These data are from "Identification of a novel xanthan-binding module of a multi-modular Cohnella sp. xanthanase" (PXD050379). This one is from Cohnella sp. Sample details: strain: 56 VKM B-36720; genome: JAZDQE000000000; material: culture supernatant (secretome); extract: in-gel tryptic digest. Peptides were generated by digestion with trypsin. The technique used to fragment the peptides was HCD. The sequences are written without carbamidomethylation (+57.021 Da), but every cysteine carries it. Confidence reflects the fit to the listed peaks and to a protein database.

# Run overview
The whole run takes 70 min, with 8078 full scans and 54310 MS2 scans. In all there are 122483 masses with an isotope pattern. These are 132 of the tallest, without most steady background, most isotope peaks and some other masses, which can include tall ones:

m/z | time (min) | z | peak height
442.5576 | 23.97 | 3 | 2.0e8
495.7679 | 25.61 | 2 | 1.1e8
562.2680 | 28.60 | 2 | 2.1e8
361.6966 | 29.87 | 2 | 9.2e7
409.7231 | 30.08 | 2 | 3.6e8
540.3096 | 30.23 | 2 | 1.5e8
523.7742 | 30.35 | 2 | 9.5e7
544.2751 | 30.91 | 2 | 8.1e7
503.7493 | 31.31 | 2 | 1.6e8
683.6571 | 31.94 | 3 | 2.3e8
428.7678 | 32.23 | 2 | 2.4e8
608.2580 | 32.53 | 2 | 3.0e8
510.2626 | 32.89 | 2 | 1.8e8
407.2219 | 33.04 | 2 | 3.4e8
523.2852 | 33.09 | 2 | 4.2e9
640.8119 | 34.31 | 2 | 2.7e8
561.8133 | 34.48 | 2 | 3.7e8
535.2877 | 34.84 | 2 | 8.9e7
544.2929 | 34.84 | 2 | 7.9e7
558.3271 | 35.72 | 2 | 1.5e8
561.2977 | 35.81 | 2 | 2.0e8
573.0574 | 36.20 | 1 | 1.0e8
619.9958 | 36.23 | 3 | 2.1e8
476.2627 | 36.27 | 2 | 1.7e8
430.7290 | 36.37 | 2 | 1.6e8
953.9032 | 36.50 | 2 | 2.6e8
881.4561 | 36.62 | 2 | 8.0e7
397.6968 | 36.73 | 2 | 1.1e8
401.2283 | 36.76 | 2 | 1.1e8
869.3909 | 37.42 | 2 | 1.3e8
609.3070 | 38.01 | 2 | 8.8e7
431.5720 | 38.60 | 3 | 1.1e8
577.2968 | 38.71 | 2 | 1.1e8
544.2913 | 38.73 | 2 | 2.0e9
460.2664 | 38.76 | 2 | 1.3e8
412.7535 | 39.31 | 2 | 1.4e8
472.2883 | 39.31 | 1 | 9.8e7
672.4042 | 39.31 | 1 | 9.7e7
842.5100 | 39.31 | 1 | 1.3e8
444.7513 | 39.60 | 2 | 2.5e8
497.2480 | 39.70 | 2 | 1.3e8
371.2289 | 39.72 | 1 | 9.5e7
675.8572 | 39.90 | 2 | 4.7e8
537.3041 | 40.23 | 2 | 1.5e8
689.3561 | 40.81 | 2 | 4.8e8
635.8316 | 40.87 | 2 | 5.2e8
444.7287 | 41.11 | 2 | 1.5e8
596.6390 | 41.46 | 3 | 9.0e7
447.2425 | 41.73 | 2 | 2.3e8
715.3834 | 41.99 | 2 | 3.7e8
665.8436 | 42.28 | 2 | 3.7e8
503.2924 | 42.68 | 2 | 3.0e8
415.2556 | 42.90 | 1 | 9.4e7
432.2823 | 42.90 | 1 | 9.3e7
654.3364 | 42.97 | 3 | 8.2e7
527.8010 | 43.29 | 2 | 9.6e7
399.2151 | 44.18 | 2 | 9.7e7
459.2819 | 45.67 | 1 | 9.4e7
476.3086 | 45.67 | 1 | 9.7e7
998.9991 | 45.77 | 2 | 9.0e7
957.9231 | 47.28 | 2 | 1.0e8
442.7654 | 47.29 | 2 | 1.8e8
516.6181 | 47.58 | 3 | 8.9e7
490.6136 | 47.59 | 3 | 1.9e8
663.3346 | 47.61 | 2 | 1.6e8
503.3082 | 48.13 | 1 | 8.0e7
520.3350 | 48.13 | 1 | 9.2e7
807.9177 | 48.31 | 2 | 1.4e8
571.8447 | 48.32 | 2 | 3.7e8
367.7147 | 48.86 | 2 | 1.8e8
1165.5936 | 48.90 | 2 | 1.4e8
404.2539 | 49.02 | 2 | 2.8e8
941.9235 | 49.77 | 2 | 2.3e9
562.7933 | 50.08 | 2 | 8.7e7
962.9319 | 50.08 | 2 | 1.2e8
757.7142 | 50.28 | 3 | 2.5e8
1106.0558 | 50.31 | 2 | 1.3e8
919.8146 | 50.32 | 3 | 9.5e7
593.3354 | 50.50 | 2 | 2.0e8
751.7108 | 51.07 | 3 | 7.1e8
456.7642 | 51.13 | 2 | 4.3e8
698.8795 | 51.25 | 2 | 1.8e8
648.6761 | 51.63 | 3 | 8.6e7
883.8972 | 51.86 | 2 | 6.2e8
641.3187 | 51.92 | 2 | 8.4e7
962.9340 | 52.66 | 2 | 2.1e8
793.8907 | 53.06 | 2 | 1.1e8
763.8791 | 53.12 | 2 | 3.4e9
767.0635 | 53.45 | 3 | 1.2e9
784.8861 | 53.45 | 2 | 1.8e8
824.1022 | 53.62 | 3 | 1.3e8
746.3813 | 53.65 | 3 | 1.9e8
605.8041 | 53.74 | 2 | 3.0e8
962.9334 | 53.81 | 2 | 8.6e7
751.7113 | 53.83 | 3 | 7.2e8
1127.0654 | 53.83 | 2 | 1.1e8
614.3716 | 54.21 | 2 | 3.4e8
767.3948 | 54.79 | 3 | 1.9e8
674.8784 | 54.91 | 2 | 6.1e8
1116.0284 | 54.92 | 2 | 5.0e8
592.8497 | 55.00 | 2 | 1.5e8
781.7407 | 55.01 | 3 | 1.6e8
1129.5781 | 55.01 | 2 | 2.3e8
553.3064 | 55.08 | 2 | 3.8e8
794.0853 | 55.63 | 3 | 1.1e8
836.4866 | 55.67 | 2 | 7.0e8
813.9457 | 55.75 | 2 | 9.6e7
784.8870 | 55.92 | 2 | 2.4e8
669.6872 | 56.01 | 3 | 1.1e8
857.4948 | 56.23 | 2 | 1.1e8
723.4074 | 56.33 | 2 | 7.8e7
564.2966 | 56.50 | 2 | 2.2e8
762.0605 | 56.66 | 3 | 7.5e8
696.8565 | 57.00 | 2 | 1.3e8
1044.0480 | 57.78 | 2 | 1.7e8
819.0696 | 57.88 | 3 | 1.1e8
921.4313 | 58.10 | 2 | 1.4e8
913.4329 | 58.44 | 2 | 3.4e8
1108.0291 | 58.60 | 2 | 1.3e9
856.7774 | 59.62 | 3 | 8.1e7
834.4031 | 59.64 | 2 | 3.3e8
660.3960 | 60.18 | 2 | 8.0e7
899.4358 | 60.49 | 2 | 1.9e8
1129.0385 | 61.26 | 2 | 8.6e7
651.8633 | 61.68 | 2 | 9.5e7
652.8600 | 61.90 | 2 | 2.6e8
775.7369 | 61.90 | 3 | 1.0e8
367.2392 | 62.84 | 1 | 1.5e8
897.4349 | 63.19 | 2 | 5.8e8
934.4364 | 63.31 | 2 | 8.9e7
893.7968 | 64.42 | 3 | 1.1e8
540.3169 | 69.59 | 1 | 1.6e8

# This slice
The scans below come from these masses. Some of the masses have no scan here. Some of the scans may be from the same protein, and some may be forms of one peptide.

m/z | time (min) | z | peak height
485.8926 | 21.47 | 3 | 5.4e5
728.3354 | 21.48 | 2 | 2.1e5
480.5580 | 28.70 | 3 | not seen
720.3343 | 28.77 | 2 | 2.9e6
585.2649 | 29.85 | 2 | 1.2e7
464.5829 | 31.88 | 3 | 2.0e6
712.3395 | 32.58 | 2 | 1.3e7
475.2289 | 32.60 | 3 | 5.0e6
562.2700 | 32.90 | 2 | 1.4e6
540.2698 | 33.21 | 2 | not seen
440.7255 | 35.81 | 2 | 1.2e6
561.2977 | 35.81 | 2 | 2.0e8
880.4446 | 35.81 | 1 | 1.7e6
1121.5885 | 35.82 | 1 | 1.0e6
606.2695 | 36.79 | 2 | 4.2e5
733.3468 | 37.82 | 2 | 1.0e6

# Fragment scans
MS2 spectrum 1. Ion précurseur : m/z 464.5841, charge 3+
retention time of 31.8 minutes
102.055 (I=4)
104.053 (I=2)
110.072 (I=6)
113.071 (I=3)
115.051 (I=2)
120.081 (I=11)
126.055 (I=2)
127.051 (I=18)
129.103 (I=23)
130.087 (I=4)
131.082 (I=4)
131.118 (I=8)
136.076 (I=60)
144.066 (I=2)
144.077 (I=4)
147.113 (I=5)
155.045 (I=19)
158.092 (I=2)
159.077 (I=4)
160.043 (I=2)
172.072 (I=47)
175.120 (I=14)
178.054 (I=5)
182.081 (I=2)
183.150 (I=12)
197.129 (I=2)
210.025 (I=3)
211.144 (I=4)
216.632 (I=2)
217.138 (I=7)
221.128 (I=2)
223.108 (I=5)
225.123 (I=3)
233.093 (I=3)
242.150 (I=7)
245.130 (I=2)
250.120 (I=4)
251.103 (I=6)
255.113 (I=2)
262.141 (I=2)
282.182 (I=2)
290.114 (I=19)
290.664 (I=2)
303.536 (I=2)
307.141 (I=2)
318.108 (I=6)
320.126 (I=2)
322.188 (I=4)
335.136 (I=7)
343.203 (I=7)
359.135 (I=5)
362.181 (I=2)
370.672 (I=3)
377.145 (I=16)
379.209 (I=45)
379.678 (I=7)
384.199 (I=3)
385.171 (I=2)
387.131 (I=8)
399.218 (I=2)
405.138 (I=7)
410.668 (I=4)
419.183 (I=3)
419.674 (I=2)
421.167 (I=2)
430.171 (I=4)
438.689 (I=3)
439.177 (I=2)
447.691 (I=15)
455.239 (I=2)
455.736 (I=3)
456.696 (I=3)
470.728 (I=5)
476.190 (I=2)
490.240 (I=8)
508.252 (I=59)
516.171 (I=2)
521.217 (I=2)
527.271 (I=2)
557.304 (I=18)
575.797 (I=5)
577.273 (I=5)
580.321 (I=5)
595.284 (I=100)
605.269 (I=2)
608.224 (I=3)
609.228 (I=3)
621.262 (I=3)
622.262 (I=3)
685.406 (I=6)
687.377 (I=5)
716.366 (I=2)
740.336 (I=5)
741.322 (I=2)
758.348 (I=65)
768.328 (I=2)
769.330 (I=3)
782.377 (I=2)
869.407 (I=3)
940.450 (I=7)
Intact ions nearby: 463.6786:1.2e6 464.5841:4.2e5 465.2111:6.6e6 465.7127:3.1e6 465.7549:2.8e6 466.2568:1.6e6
Annotated peaks: 175.120 (y1) | 580.321 (y4) | 290.664 (y4^2+) | 782.377 (y6) | 869.407 (y7) | 940.450 (y8) | 470.728 (y8^2+) | 527.271 (y9^2+) | 575.797 (y10^2+) | 384.199 (y10^3+) | 242.150 (b2) | 158.092 (y1-NH3) | 225.123 (b2-NH3) | 136.076 (imm(Y))
Match: LQPIASSDYKNR [0.90]
Protein: ABC transporter substrate-binding protein (KB449_19570, A0ABT6TMN1, Cohnella hashimotonis)

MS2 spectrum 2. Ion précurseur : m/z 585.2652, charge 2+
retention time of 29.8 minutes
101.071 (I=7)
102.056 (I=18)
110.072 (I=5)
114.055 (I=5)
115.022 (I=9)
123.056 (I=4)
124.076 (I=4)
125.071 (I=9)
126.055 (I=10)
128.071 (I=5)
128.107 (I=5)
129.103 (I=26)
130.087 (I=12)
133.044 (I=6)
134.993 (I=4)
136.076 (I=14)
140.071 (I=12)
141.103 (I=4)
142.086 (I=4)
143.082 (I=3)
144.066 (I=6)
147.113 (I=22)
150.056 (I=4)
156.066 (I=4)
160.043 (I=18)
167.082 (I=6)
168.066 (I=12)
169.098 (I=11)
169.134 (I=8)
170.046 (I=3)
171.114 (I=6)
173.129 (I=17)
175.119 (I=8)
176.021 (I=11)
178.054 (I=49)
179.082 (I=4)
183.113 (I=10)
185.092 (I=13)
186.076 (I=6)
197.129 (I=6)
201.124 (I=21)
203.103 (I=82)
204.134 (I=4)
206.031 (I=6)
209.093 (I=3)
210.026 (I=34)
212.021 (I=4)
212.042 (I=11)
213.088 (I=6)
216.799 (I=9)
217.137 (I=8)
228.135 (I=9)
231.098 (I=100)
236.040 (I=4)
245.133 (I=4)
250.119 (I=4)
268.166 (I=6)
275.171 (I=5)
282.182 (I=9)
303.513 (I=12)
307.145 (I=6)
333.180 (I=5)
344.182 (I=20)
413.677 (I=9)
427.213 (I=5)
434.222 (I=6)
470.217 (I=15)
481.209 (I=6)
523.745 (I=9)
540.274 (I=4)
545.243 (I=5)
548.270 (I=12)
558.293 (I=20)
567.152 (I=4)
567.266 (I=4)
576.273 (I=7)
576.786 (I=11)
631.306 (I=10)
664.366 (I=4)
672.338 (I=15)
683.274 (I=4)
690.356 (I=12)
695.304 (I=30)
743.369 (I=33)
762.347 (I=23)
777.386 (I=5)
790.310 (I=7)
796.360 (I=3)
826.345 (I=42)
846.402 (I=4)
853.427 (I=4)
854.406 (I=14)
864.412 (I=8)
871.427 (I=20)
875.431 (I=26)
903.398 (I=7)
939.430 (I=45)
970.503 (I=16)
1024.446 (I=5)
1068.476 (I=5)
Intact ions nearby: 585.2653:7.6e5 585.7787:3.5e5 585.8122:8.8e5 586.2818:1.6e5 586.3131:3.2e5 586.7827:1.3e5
Annotated peaks: 147.113 (y1) | 333.180 (y3) | 434.222 (y4) | 548.270 (y5) | 695.304 (y6) | 826.345 (y7) | 413.677 (y7^2+) | 939.430 (y8) | 470.217 (y8^2+) | 1068.476 (y9) | 231.098 (b2) | 344.182 (b3) | 129.103 (y1-H2O) | 130.087 (y1-NH3) | 631.306 (y6-CH4SO) | 762.347 (y7-CH4SO) | 875.431 (y8-CH4SO) | 213.088 (b2-H2O) | 203.103 (a2) | 102.056 (imm(E))
Match: TELMM[+15.9949]NTGEK [0.98]
Protein: ABC transporter substrate-binding protein (KB449_19570, A0ABT6TMN1, Cohnella hashimotonis)

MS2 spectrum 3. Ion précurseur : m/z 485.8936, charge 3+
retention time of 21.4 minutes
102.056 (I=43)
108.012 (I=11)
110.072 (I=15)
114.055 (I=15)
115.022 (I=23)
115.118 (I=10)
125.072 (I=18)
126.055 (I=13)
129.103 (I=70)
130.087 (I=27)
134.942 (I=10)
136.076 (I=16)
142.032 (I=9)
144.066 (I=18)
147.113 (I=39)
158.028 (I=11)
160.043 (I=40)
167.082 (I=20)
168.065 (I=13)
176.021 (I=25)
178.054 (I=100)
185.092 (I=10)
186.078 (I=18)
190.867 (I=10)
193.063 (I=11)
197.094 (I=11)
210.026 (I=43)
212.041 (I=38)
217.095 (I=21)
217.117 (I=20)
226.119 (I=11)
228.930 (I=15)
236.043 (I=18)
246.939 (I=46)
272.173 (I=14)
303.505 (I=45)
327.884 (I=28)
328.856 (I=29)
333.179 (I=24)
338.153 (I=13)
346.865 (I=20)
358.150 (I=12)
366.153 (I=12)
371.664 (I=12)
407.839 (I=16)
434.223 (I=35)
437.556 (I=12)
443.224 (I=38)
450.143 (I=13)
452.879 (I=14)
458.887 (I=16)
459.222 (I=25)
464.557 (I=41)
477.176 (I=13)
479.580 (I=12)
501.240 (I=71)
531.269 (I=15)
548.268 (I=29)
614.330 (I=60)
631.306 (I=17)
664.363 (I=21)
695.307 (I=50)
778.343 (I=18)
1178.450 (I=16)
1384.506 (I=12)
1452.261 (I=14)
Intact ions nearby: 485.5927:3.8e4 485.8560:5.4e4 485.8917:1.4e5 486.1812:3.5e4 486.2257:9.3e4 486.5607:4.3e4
Against scan 2, this peptide measures about 286.14 Da heavier. The peaks in common include scan 2's y1, y3, y4, y5 and y6.
Annotated peaks: 147.113 (y1) | 333.179 (y3) | 434.223 (y4) | 548.268 (y5) | 695.307 (y6) | 501.240 (b4) | 614.330 (b5) | 129.103 (y1-H2O) | 130.087 (y1-NH3) | 631.306 (y6-CH4SO) | 778.343 (y7-CH4SO) | 464.557 (p-CH4SO^3+) | 102.056 (imm(E))
Match: NRTELM[+15.9949]M[+15.9949]NTGEK [0.99]
Protein: ABC transporter substrate-binding protein (KB449_19570, A0ABT6TMN1, Cohnella hashimotonis)

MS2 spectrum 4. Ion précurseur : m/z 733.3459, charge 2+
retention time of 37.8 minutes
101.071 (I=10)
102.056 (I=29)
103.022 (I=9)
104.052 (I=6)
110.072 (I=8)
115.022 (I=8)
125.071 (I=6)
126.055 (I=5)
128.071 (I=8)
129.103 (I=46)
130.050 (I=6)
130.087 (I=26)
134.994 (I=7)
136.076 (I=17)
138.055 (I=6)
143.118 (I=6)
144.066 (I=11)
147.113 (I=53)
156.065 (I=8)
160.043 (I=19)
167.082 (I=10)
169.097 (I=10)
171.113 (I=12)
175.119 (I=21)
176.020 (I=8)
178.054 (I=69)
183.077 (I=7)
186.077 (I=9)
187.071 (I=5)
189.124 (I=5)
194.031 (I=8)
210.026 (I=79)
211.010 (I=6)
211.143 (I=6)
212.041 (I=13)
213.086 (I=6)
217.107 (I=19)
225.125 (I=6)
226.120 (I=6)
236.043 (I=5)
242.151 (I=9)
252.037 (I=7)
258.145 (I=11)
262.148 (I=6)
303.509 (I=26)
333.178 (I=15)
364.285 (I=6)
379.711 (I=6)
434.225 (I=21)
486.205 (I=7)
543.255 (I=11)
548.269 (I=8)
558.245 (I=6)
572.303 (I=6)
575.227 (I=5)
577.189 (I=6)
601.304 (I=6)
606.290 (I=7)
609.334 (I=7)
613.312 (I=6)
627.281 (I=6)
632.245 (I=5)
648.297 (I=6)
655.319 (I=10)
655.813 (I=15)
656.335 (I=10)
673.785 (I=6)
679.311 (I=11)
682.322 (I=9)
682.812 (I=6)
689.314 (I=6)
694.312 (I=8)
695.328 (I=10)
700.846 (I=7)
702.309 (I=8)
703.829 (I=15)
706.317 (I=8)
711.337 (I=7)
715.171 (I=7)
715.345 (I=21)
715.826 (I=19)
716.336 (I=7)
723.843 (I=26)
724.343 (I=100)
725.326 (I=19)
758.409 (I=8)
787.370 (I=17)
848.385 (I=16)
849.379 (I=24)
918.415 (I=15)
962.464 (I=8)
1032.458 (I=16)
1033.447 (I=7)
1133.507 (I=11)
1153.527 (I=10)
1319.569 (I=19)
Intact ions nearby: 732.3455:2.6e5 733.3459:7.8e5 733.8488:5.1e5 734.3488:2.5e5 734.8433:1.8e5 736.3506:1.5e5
Compared with scan 3, the neutral mass is about 10.02 Da heavier. Shared peaks include scan 3's y1, y3, y4 and y5.
Annotated peaks: 147.113 (y1) | 333.178 (y3) | 434.225 (y4) | 548.269 (y5) | 679.311 (y6) | 1153.527 (y10) | 655.319 (y11^2+) | 543.255 (b4) | 656.335 (b5) | 787.370 (b6) | 918.415 (b7) | 1032.458 (b8) | 1133.507 (b9) | 1319.569 (b11) | 129.103 (y1-H2O) | 130.087 (y1-NH3) | 258.145 (y2-H2O) | 558.245 (b9-H2O^2+) | 724.343 (p-H2O^2+) | 102.056 (imm(E)) | 104.052 (imm(M))
Match: [+42.0106]-NRTELMMNTGEK [0.70]
Protein: ABC transporter substrate-binding protein (KB449_19570, A0ABT6TMN1, Cohnella hashimotonis), if the peptide is right

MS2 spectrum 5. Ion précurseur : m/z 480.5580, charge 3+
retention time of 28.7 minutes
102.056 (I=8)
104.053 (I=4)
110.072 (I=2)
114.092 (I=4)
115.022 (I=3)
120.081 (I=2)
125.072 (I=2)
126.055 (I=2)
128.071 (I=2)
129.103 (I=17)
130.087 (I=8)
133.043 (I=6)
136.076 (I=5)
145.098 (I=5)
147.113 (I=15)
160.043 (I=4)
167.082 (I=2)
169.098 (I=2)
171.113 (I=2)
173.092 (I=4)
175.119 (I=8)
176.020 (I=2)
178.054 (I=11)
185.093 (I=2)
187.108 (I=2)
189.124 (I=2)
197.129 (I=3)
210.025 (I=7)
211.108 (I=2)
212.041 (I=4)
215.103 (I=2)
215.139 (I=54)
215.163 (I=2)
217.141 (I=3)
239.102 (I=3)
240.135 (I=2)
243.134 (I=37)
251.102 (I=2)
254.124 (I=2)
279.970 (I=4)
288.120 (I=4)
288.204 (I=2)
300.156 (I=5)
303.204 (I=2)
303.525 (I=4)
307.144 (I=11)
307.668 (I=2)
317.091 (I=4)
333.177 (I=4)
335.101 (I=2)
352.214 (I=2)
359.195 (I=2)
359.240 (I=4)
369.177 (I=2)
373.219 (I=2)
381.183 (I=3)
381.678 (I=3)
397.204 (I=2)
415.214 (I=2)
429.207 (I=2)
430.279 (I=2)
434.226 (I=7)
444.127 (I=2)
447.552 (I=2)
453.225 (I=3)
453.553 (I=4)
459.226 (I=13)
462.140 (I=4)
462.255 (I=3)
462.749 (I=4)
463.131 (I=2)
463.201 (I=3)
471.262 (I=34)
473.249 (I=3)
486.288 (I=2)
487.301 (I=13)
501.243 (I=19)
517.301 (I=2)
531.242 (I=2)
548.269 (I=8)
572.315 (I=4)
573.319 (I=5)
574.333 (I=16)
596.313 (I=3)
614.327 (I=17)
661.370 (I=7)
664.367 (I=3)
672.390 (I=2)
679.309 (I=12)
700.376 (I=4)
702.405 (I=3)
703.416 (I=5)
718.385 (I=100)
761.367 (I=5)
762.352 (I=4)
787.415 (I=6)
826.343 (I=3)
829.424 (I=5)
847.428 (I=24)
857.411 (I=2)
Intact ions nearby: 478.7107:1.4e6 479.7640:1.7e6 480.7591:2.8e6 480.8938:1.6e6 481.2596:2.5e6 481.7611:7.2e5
Compared with scan 3, this peptide measures about 16.01 Da lighter. The peaks in common include scan 3's b4, b5, y1, y3, y4 and y5. Shifted by that mass: that scan's y6 to 679.309.
Annotated peaks: 147.113 (y1) | 333.177 (y3) | 434.226 (y4) | 548.269 (y5) | 679.309 (y6) | 826.343 (y7) | 501.243 (b4) | 614.327 (b5) | 307.668 (b5^2+) | 761.367 (b6) | 381.183 (b6^2+) | 129.103 (y1-H2O) | 130.087 (y1-NH3) | 531.242 (y5-NH3) | 762.352 (y7-CH4SO) | 254.124 (b2-NH3) | 596.313 (b5-H2O) | 473.249 (a4) | 459.226 (p-CH4SO^3+) | 102.056 (imm(E)) | 104.053 (imm(M))
Match: NRTELM[+15.9949]MNTGEK [0.99]
Protein: ABC transporter substrate-binding protein (KB449_19570, A0ABT6TMN1, Cohnella hashimotonis)

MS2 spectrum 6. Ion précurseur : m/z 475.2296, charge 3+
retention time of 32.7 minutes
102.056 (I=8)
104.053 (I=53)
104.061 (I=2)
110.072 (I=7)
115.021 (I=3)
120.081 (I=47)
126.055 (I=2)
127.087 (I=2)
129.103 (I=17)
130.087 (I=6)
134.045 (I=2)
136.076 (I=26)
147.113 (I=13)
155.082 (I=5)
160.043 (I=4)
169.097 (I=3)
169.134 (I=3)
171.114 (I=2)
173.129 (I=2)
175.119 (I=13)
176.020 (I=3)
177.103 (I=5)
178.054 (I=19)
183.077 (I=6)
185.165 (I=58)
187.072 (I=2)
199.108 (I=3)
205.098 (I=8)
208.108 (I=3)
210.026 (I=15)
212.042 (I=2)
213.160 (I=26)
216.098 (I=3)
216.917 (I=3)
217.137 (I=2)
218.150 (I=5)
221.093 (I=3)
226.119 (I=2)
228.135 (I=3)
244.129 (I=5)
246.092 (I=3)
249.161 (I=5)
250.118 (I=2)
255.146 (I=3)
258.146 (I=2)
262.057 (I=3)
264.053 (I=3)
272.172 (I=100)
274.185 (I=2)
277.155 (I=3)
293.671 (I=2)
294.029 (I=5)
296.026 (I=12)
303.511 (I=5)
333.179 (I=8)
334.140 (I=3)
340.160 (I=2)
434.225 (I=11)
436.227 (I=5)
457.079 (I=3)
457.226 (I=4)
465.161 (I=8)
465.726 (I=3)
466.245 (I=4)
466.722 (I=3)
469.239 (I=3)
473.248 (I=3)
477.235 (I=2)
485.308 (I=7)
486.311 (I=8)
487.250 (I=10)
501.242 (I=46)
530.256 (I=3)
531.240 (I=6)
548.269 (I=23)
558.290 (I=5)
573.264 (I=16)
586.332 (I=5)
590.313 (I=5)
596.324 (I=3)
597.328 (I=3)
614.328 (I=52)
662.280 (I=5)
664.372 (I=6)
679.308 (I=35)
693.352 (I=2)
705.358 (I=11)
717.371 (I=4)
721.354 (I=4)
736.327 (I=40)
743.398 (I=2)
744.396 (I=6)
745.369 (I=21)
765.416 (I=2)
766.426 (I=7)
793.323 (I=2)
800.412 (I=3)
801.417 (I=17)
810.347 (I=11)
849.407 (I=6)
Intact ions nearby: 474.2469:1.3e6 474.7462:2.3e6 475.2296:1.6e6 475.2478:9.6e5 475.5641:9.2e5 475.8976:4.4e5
Against scan 5, this peptide measures about 15.99 Da lighter. Recurring here: scan 5's b4, b5, y1, y3, y4, y5 and y6. Shifted by that mass: that scan's b6 to 745.369, y7 to 810.347.
Annotated peaks: 147.113 (y1) | 333.179 (y3) | 434.225 (y4) | 548.269 (y5) | 679.308 (y6) | 340.160 (y6^2+) | 810.347 (y7) | 501.242 (b4) | 614.328 (b5) | 745.369 (b6) | 129.103 (y1-H2O) | 130.087 (y1-NH3) | 258.146 (y2-H2O) | 530.256 (y5-H2O) | 531.240 (y5-NH3) | 662.280 (y6-NH3) | 793.323 (y7-NH3) | 473.248 (a4) | 586.332 (a5) | 717.371 (a6) | 102.056 (imm(E)) | 104.053 (imm(M))
Match: NRTELMMNTGEK [0.99]
Protein: ABC transporter substrate-binding protein (KB449_19570, A0ABT6TMN1, Cohnella hashimotonis)

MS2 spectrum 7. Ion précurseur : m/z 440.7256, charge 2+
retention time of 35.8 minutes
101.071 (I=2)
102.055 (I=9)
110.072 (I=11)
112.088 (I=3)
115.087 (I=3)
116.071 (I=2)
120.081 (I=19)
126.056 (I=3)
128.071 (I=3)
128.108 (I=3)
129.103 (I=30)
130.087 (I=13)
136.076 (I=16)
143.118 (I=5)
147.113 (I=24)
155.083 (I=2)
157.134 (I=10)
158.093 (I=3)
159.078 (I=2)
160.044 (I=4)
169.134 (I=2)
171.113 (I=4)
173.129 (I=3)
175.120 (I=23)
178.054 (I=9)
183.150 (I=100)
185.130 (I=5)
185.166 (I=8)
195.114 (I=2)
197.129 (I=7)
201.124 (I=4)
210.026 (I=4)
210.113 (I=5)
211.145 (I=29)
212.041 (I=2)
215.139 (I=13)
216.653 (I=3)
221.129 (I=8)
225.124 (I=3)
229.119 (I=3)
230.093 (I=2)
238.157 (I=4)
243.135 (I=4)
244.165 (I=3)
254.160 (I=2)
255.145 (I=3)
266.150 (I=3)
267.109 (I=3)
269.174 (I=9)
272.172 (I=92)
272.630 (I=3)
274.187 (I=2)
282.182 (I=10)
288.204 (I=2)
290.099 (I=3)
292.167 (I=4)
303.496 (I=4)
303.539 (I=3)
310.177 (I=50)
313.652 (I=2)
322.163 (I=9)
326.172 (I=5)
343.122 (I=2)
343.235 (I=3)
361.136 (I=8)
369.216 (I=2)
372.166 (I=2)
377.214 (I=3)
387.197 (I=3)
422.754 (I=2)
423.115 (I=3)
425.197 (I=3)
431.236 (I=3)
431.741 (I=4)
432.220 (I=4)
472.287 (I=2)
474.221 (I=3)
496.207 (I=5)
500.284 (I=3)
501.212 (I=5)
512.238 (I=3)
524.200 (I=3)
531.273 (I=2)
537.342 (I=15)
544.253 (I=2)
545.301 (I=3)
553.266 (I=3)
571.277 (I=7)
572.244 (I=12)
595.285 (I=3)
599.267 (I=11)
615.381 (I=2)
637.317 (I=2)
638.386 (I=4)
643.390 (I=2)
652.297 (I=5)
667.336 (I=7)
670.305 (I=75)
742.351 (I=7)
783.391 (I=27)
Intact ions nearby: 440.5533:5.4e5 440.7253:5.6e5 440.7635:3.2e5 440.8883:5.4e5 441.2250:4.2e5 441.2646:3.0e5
Annotated peaks: 147.113 (y1) | 310.177 (y2) | 512.238 (y4) | 599.267 (y5) | 670.305 (y6) | 783.391 (y7) | 211.145 (b2) | 282.182 (b3) | 369.216 (b4) | 571.277 (b6) | 129.103 (y1-H2O) | 130.087 (y1-NH3) | 292.167 (y2-H2O) | 652.297 (y6-H2O) | 553.266 (b6-H2O) | 183.150 (a2) | 157.134 (IA-CO internal) | 159.078 (AS internal) | 185.130 (IA internal) | 290.099 (SSD internal) | 361.136 (ASSD internal) | 136.076 (imm(Y))
Match: PIASSDYK [0.99]
Protein: ABC transporter substrate-binding protein (KB449_19570, A0ABT6TMN1, Cohnella hashimotonis)

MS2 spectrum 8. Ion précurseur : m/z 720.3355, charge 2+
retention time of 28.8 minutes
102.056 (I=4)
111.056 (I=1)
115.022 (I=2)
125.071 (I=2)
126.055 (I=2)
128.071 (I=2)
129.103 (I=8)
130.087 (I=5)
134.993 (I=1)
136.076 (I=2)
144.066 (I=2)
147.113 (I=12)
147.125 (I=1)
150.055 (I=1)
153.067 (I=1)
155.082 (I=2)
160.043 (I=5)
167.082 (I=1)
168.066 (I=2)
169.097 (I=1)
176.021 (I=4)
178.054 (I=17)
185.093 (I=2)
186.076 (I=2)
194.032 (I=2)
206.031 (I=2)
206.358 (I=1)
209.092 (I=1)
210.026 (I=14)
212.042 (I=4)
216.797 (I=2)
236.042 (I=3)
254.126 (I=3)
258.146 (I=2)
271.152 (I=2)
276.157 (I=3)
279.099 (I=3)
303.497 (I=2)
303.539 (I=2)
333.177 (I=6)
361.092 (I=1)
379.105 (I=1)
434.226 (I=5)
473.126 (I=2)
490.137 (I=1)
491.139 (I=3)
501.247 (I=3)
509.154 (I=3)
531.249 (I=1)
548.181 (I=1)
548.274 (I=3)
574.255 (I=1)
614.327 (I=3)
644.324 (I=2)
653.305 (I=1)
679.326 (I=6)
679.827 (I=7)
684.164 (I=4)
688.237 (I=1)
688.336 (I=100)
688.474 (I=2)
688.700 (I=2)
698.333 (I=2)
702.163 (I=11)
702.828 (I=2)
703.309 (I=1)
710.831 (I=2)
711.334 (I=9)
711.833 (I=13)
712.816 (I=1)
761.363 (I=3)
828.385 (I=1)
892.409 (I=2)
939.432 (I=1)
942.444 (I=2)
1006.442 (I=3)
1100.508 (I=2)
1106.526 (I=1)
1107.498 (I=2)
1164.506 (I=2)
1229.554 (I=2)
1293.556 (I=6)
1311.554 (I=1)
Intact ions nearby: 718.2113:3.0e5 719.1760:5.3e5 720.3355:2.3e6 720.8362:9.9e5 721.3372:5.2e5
The same neutral mass as scan 5, at another charge and at about the same time. Recurring here: that scan's b4, b5, b6, y1, y3, y4 and y5.
Annotated peaks: 147.113 (y1) | 276.157 (y2) | 333.177 (y3) | 434.226 (y4) | 548.274 (y5) | 939.432 (y8) | 271.152 (b2) | 501.247 (b4) | 614.327 (b5) | 761.363 (b6) | 892.409 (b7) | 1006.442 (b8) | 1107.498 (b9) | 1164.506 (b10) | 1293.556 (b11) | 129.103 (y1-H2O) | 130.087 (y1-NH3) | 258.146 (y2-H2O) | 531.249 (y5-NH3) | 254.126 (b2-NH3) | 942.444 (b8-CH4SO) | 574.255 (b10-NH3^2+) | 1229.554 (b11-CH4SO) | 688.336 (p-CH4SO^2+) | 711.334 (p-H2O^2+) | 102.056 (imm(E)) | 711.833 (p-H2O^2+ isotope)
Match: NRTELM[+15.9949]MNTGEK [0.95]
Protein: ABC transporter substrate-binding protein (KB449_19570, A0ABT6TMN1, Cohnella hashimotonis)

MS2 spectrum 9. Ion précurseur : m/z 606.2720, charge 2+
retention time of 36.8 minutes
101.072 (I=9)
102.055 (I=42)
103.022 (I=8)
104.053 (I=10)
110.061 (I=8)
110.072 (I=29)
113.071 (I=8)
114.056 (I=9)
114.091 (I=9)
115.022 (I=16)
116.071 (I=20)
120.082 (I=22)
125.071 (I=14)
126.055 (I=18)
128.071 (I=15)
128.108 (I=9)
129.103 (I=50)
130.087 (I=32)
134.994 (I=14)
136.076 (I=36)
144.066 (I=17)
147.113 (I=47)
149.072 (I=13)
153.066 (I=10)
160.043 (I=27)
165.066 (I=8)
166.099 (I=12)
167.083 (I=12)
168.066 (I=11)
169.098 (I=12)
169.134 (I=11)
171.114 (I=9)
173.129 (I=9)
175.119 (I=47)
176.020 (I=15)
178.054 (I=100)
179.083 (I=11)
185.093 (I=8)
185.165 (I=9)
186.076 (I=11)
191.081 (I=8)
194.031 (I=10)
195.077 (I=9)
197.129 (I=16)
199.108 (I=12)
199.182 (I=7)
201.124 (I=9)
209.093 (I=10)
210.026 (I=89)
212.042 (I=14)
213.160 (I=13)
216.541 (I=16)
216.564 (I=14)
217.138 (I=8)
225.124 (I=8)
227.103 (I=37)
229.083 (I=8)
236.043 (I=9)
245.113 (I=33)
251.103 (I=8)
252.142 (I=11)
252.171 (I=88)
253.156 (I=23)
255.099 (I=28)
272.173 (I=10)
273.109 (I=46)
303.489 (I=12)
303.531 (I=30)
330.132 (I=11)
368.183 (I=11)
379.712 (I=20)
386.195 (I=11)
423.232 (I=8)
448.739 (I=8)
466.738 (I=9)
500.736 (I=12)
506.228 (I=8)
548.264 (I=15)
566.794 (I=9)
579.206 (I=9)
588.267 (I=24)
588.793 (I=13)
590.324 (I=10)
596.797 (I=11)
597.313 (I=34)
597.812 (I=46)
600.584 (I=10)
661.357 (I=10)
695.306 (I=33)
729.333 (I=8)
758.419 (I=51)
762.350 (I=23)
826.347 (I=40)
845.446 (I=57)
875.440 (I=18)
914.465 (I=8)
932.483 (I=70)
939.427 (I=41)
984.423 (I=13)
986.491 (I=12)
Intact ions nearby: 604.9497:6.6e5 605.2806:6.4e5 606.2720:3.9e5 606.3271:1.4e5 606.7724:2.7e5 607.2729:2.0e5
Relative to scan 2, the neutral mass is about 42.01 Da heavier. Recurring here: scan 2's y1, y5, y6, y7 and y8. Shifted by that mass: that scan's b2 to 273.109, b3 to 386.195.
Annotated peaks: 147.113 (y1) | 548.264 (y5) | 695.306 (y6) | 826.347 (y7) | 939.427 (y8) | 144.066 (b1) | 273.109 (b2) | 386.195 (b3) | 129.103 (y1-H2O) | 130.087 (y1-NH3) | 762.350 (y7-CH4SO) | 255.099 (b2-H2O) | 368.183 (b3-H2O) | 116.071 (a1) | 245.113 (a2) | 102.055 (imm(E)) | 104.053 (imm(M))
Match: [+42.0106]-TELMM[+15.9949]NTGEK [0.70]
Protein: ABC transporter substrate-binding protein (KB449_19570, A0ABT6TMN1, Cohnella hashimotonis), if the peptide is right

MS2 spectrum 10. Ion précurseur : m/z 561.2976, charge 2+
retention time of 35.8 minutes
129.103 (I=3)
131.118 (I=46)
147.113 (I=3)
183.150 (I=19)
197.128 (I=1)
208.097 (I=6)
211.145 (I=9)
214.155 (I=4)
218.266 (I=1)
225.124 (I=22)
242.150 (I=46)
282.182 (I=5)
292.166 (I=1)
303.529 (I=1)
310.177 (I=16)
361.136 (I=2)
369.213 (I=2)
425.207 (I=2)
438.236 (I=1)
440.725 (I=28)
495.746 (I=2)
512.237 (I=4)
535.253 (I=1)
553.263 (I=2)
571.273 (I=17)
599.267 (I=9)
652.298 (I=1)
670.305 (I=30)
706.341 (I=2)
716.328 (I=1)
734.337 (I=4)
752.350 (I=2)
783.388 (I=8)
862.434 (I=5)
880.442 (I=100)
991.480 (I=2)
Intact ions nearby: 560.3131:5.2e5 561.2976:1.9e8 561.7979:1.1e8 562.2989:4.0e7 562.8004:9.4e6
Against scan 7, this peptide measures about 241.14 Da heavier. The two peak together, so the shorter may have broken off the longer in the ion source. Recurring here: that scan's y1, y2, y4, y5, y6 and y7.
Annotated peaks: 147.113 (y1) | 310.177 (y2) | 425.207 (y3) | 512.237 (y4) | 599.267 (y5) | 670.305 (y6) | 783.388 (y7) | 880.442 (y8) | 440.725 (y8^2+) | 242.150 (b2) | 129.103 (y1-H2O) | 292.166 (y2-H2O) | 652.298 (y6-H2O) | 862.434 (y8-H2O) | 991.480 (y9-NH3) | 495.746 (y9-H2O^2+) | 225.124 (b2-NH3) | 214.155 (a2) | 183.150 (PI-CO internal) | 211.145 (PI internal) | 282.182 (PIA internal) | 361.136 (ASSD internal) | 369.213 (PIAS internal) | 571.273 (PIASSD internal)
Match: LQPIASSDYK [0.99]
Protein: ABC transporter substrate-binding protein (KB449_19570, A0ABT6TMN1, Cohnella hashimotonis)

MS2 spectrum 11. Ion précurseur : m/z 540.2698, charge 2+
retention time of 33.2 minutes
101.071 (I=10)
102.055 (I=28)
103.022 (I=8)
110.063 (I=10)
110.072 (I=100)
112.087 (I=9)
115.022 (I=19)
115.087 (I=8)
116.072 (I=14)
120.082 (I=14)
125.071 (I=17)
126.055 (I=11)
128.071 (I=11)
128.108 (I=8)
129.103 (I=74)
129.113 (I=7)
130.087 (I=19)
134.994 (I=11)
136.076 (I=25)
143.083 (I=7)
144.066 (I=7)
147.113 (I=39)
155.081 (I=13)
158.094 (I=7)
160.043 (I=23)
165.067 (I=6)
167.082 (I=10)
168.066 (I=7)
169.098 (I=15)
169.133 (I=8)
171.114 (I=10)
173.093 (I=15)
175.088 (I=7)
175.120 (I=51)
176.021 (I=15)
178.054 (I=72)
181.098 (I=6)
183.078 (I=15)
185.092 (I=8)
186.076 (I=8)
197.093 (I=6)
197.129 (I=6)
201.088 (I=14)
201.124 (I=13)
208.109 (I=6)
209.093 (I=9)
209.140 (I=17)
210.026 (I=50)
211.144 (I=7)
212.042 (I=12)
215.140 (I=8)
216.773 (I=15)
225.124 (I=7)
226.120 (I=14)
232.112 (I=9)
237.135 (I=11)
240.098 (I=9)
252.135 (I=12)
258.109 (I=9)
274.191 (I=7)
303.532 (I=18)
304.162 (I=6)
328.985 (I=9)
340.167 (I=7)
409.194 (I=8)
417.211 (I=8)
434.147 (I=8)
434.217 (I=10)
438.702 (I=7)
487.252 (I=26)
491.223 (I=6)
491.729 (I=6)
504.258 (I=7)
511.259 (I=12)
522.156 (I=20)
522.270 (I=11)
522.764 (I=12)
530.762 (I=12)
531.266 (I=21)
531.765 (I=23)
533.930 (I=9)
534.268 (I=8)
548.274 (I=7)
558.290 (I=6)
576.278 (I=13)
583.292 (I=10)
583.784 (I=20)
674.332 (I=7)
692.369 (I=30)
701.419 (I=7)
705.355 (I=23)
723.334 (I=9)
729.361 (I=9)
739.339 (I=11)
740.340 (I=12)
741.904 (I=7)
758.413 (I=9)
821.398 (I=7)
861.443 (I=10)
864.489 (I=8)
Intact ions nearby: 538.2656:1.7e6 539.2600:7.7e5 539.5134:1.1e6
Annotated peaks: none
Match: unidentified

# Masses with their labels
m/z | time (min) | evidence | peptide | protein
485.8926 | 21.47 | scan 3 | NRTELM[+15.9949]M[+15.9949]NTGEK | ABC transporter substrate-binding protein (A0ABT6TMN1)
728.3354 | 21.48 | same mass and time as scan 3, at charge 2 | NRTELM[+15.9949]M[+15.9949]NTGEK | ABC transporter substrate-binding protein (A0ABT6TMN1)
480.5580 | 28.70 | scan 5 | NRTELM[+15.9949]MNTGEK | ABC transporter substrate-binding protein (A0ABT6TMN1)
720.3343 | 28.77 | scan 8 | NRTELM[+15.9949]MNTGEK | ABC transporter substrate-binding protein (A0ABT6TMN1)
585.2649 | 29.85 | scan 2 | TELMM[+15.9949]NTGEK | ABC transporter substrate-binding protein (A0ABT6TMN1)
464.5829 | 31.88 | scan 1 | LQPIASSDYKNR | ABC transporter substrate-binding protein (A0ABT6TMN1)
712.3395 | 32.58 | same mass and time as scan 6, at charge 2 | NRTELMMNTGEK | ABC transporter substrate-binding protein (A0ABT6TMN1)
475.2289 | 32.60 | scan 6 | NRTELMMNTGEK | ABC transporter substrate-binding protein (A0ABT6TMN1)
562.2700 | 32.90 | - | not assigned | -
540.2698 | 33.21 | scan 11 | not assigned | -
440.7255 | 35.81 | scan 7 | PIASSDYK | ABC transporter substrate-binding protein (A0ABT6TMN1)
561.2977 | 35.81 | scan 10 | LQPIASSDYK | ABC transporter substrate-binding protein (A0ABT6TMN1)
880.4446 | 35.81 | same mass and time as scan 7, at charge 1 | PIASSDYK | ABC transporter substrate-binding protein (A0ABT6TMN1)
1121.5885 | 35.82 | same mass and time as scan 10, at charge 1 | LQPIASSDYK | ABC transporter substrate-binding protein (A0ABT6TMN1)
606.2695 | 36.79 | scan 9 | [+42.0106]-TELMM[+15.9949]NTGEK (uncertain) | ABC transporter substrate-binding protein (A0ABT6TMN1), if the peptide is right
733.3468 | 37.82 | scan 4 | [+42.0106]-NRTELMMNTGEK (uncertain) | ABC transporter substrate-binding protein (A0ABT6TMN1), if the peptide is right

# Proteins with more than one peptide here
- Scans 1, 2, 3, 5, 6, 7, 8 and 10: 5 peptides of ABC transporter substrate-binding protein (KB449_19570, A0ABT6TMN1, Cohnella hashimotonis). These scans cover residues 104-125 of its 538 residues. Scans 4 and 9 may belong here too.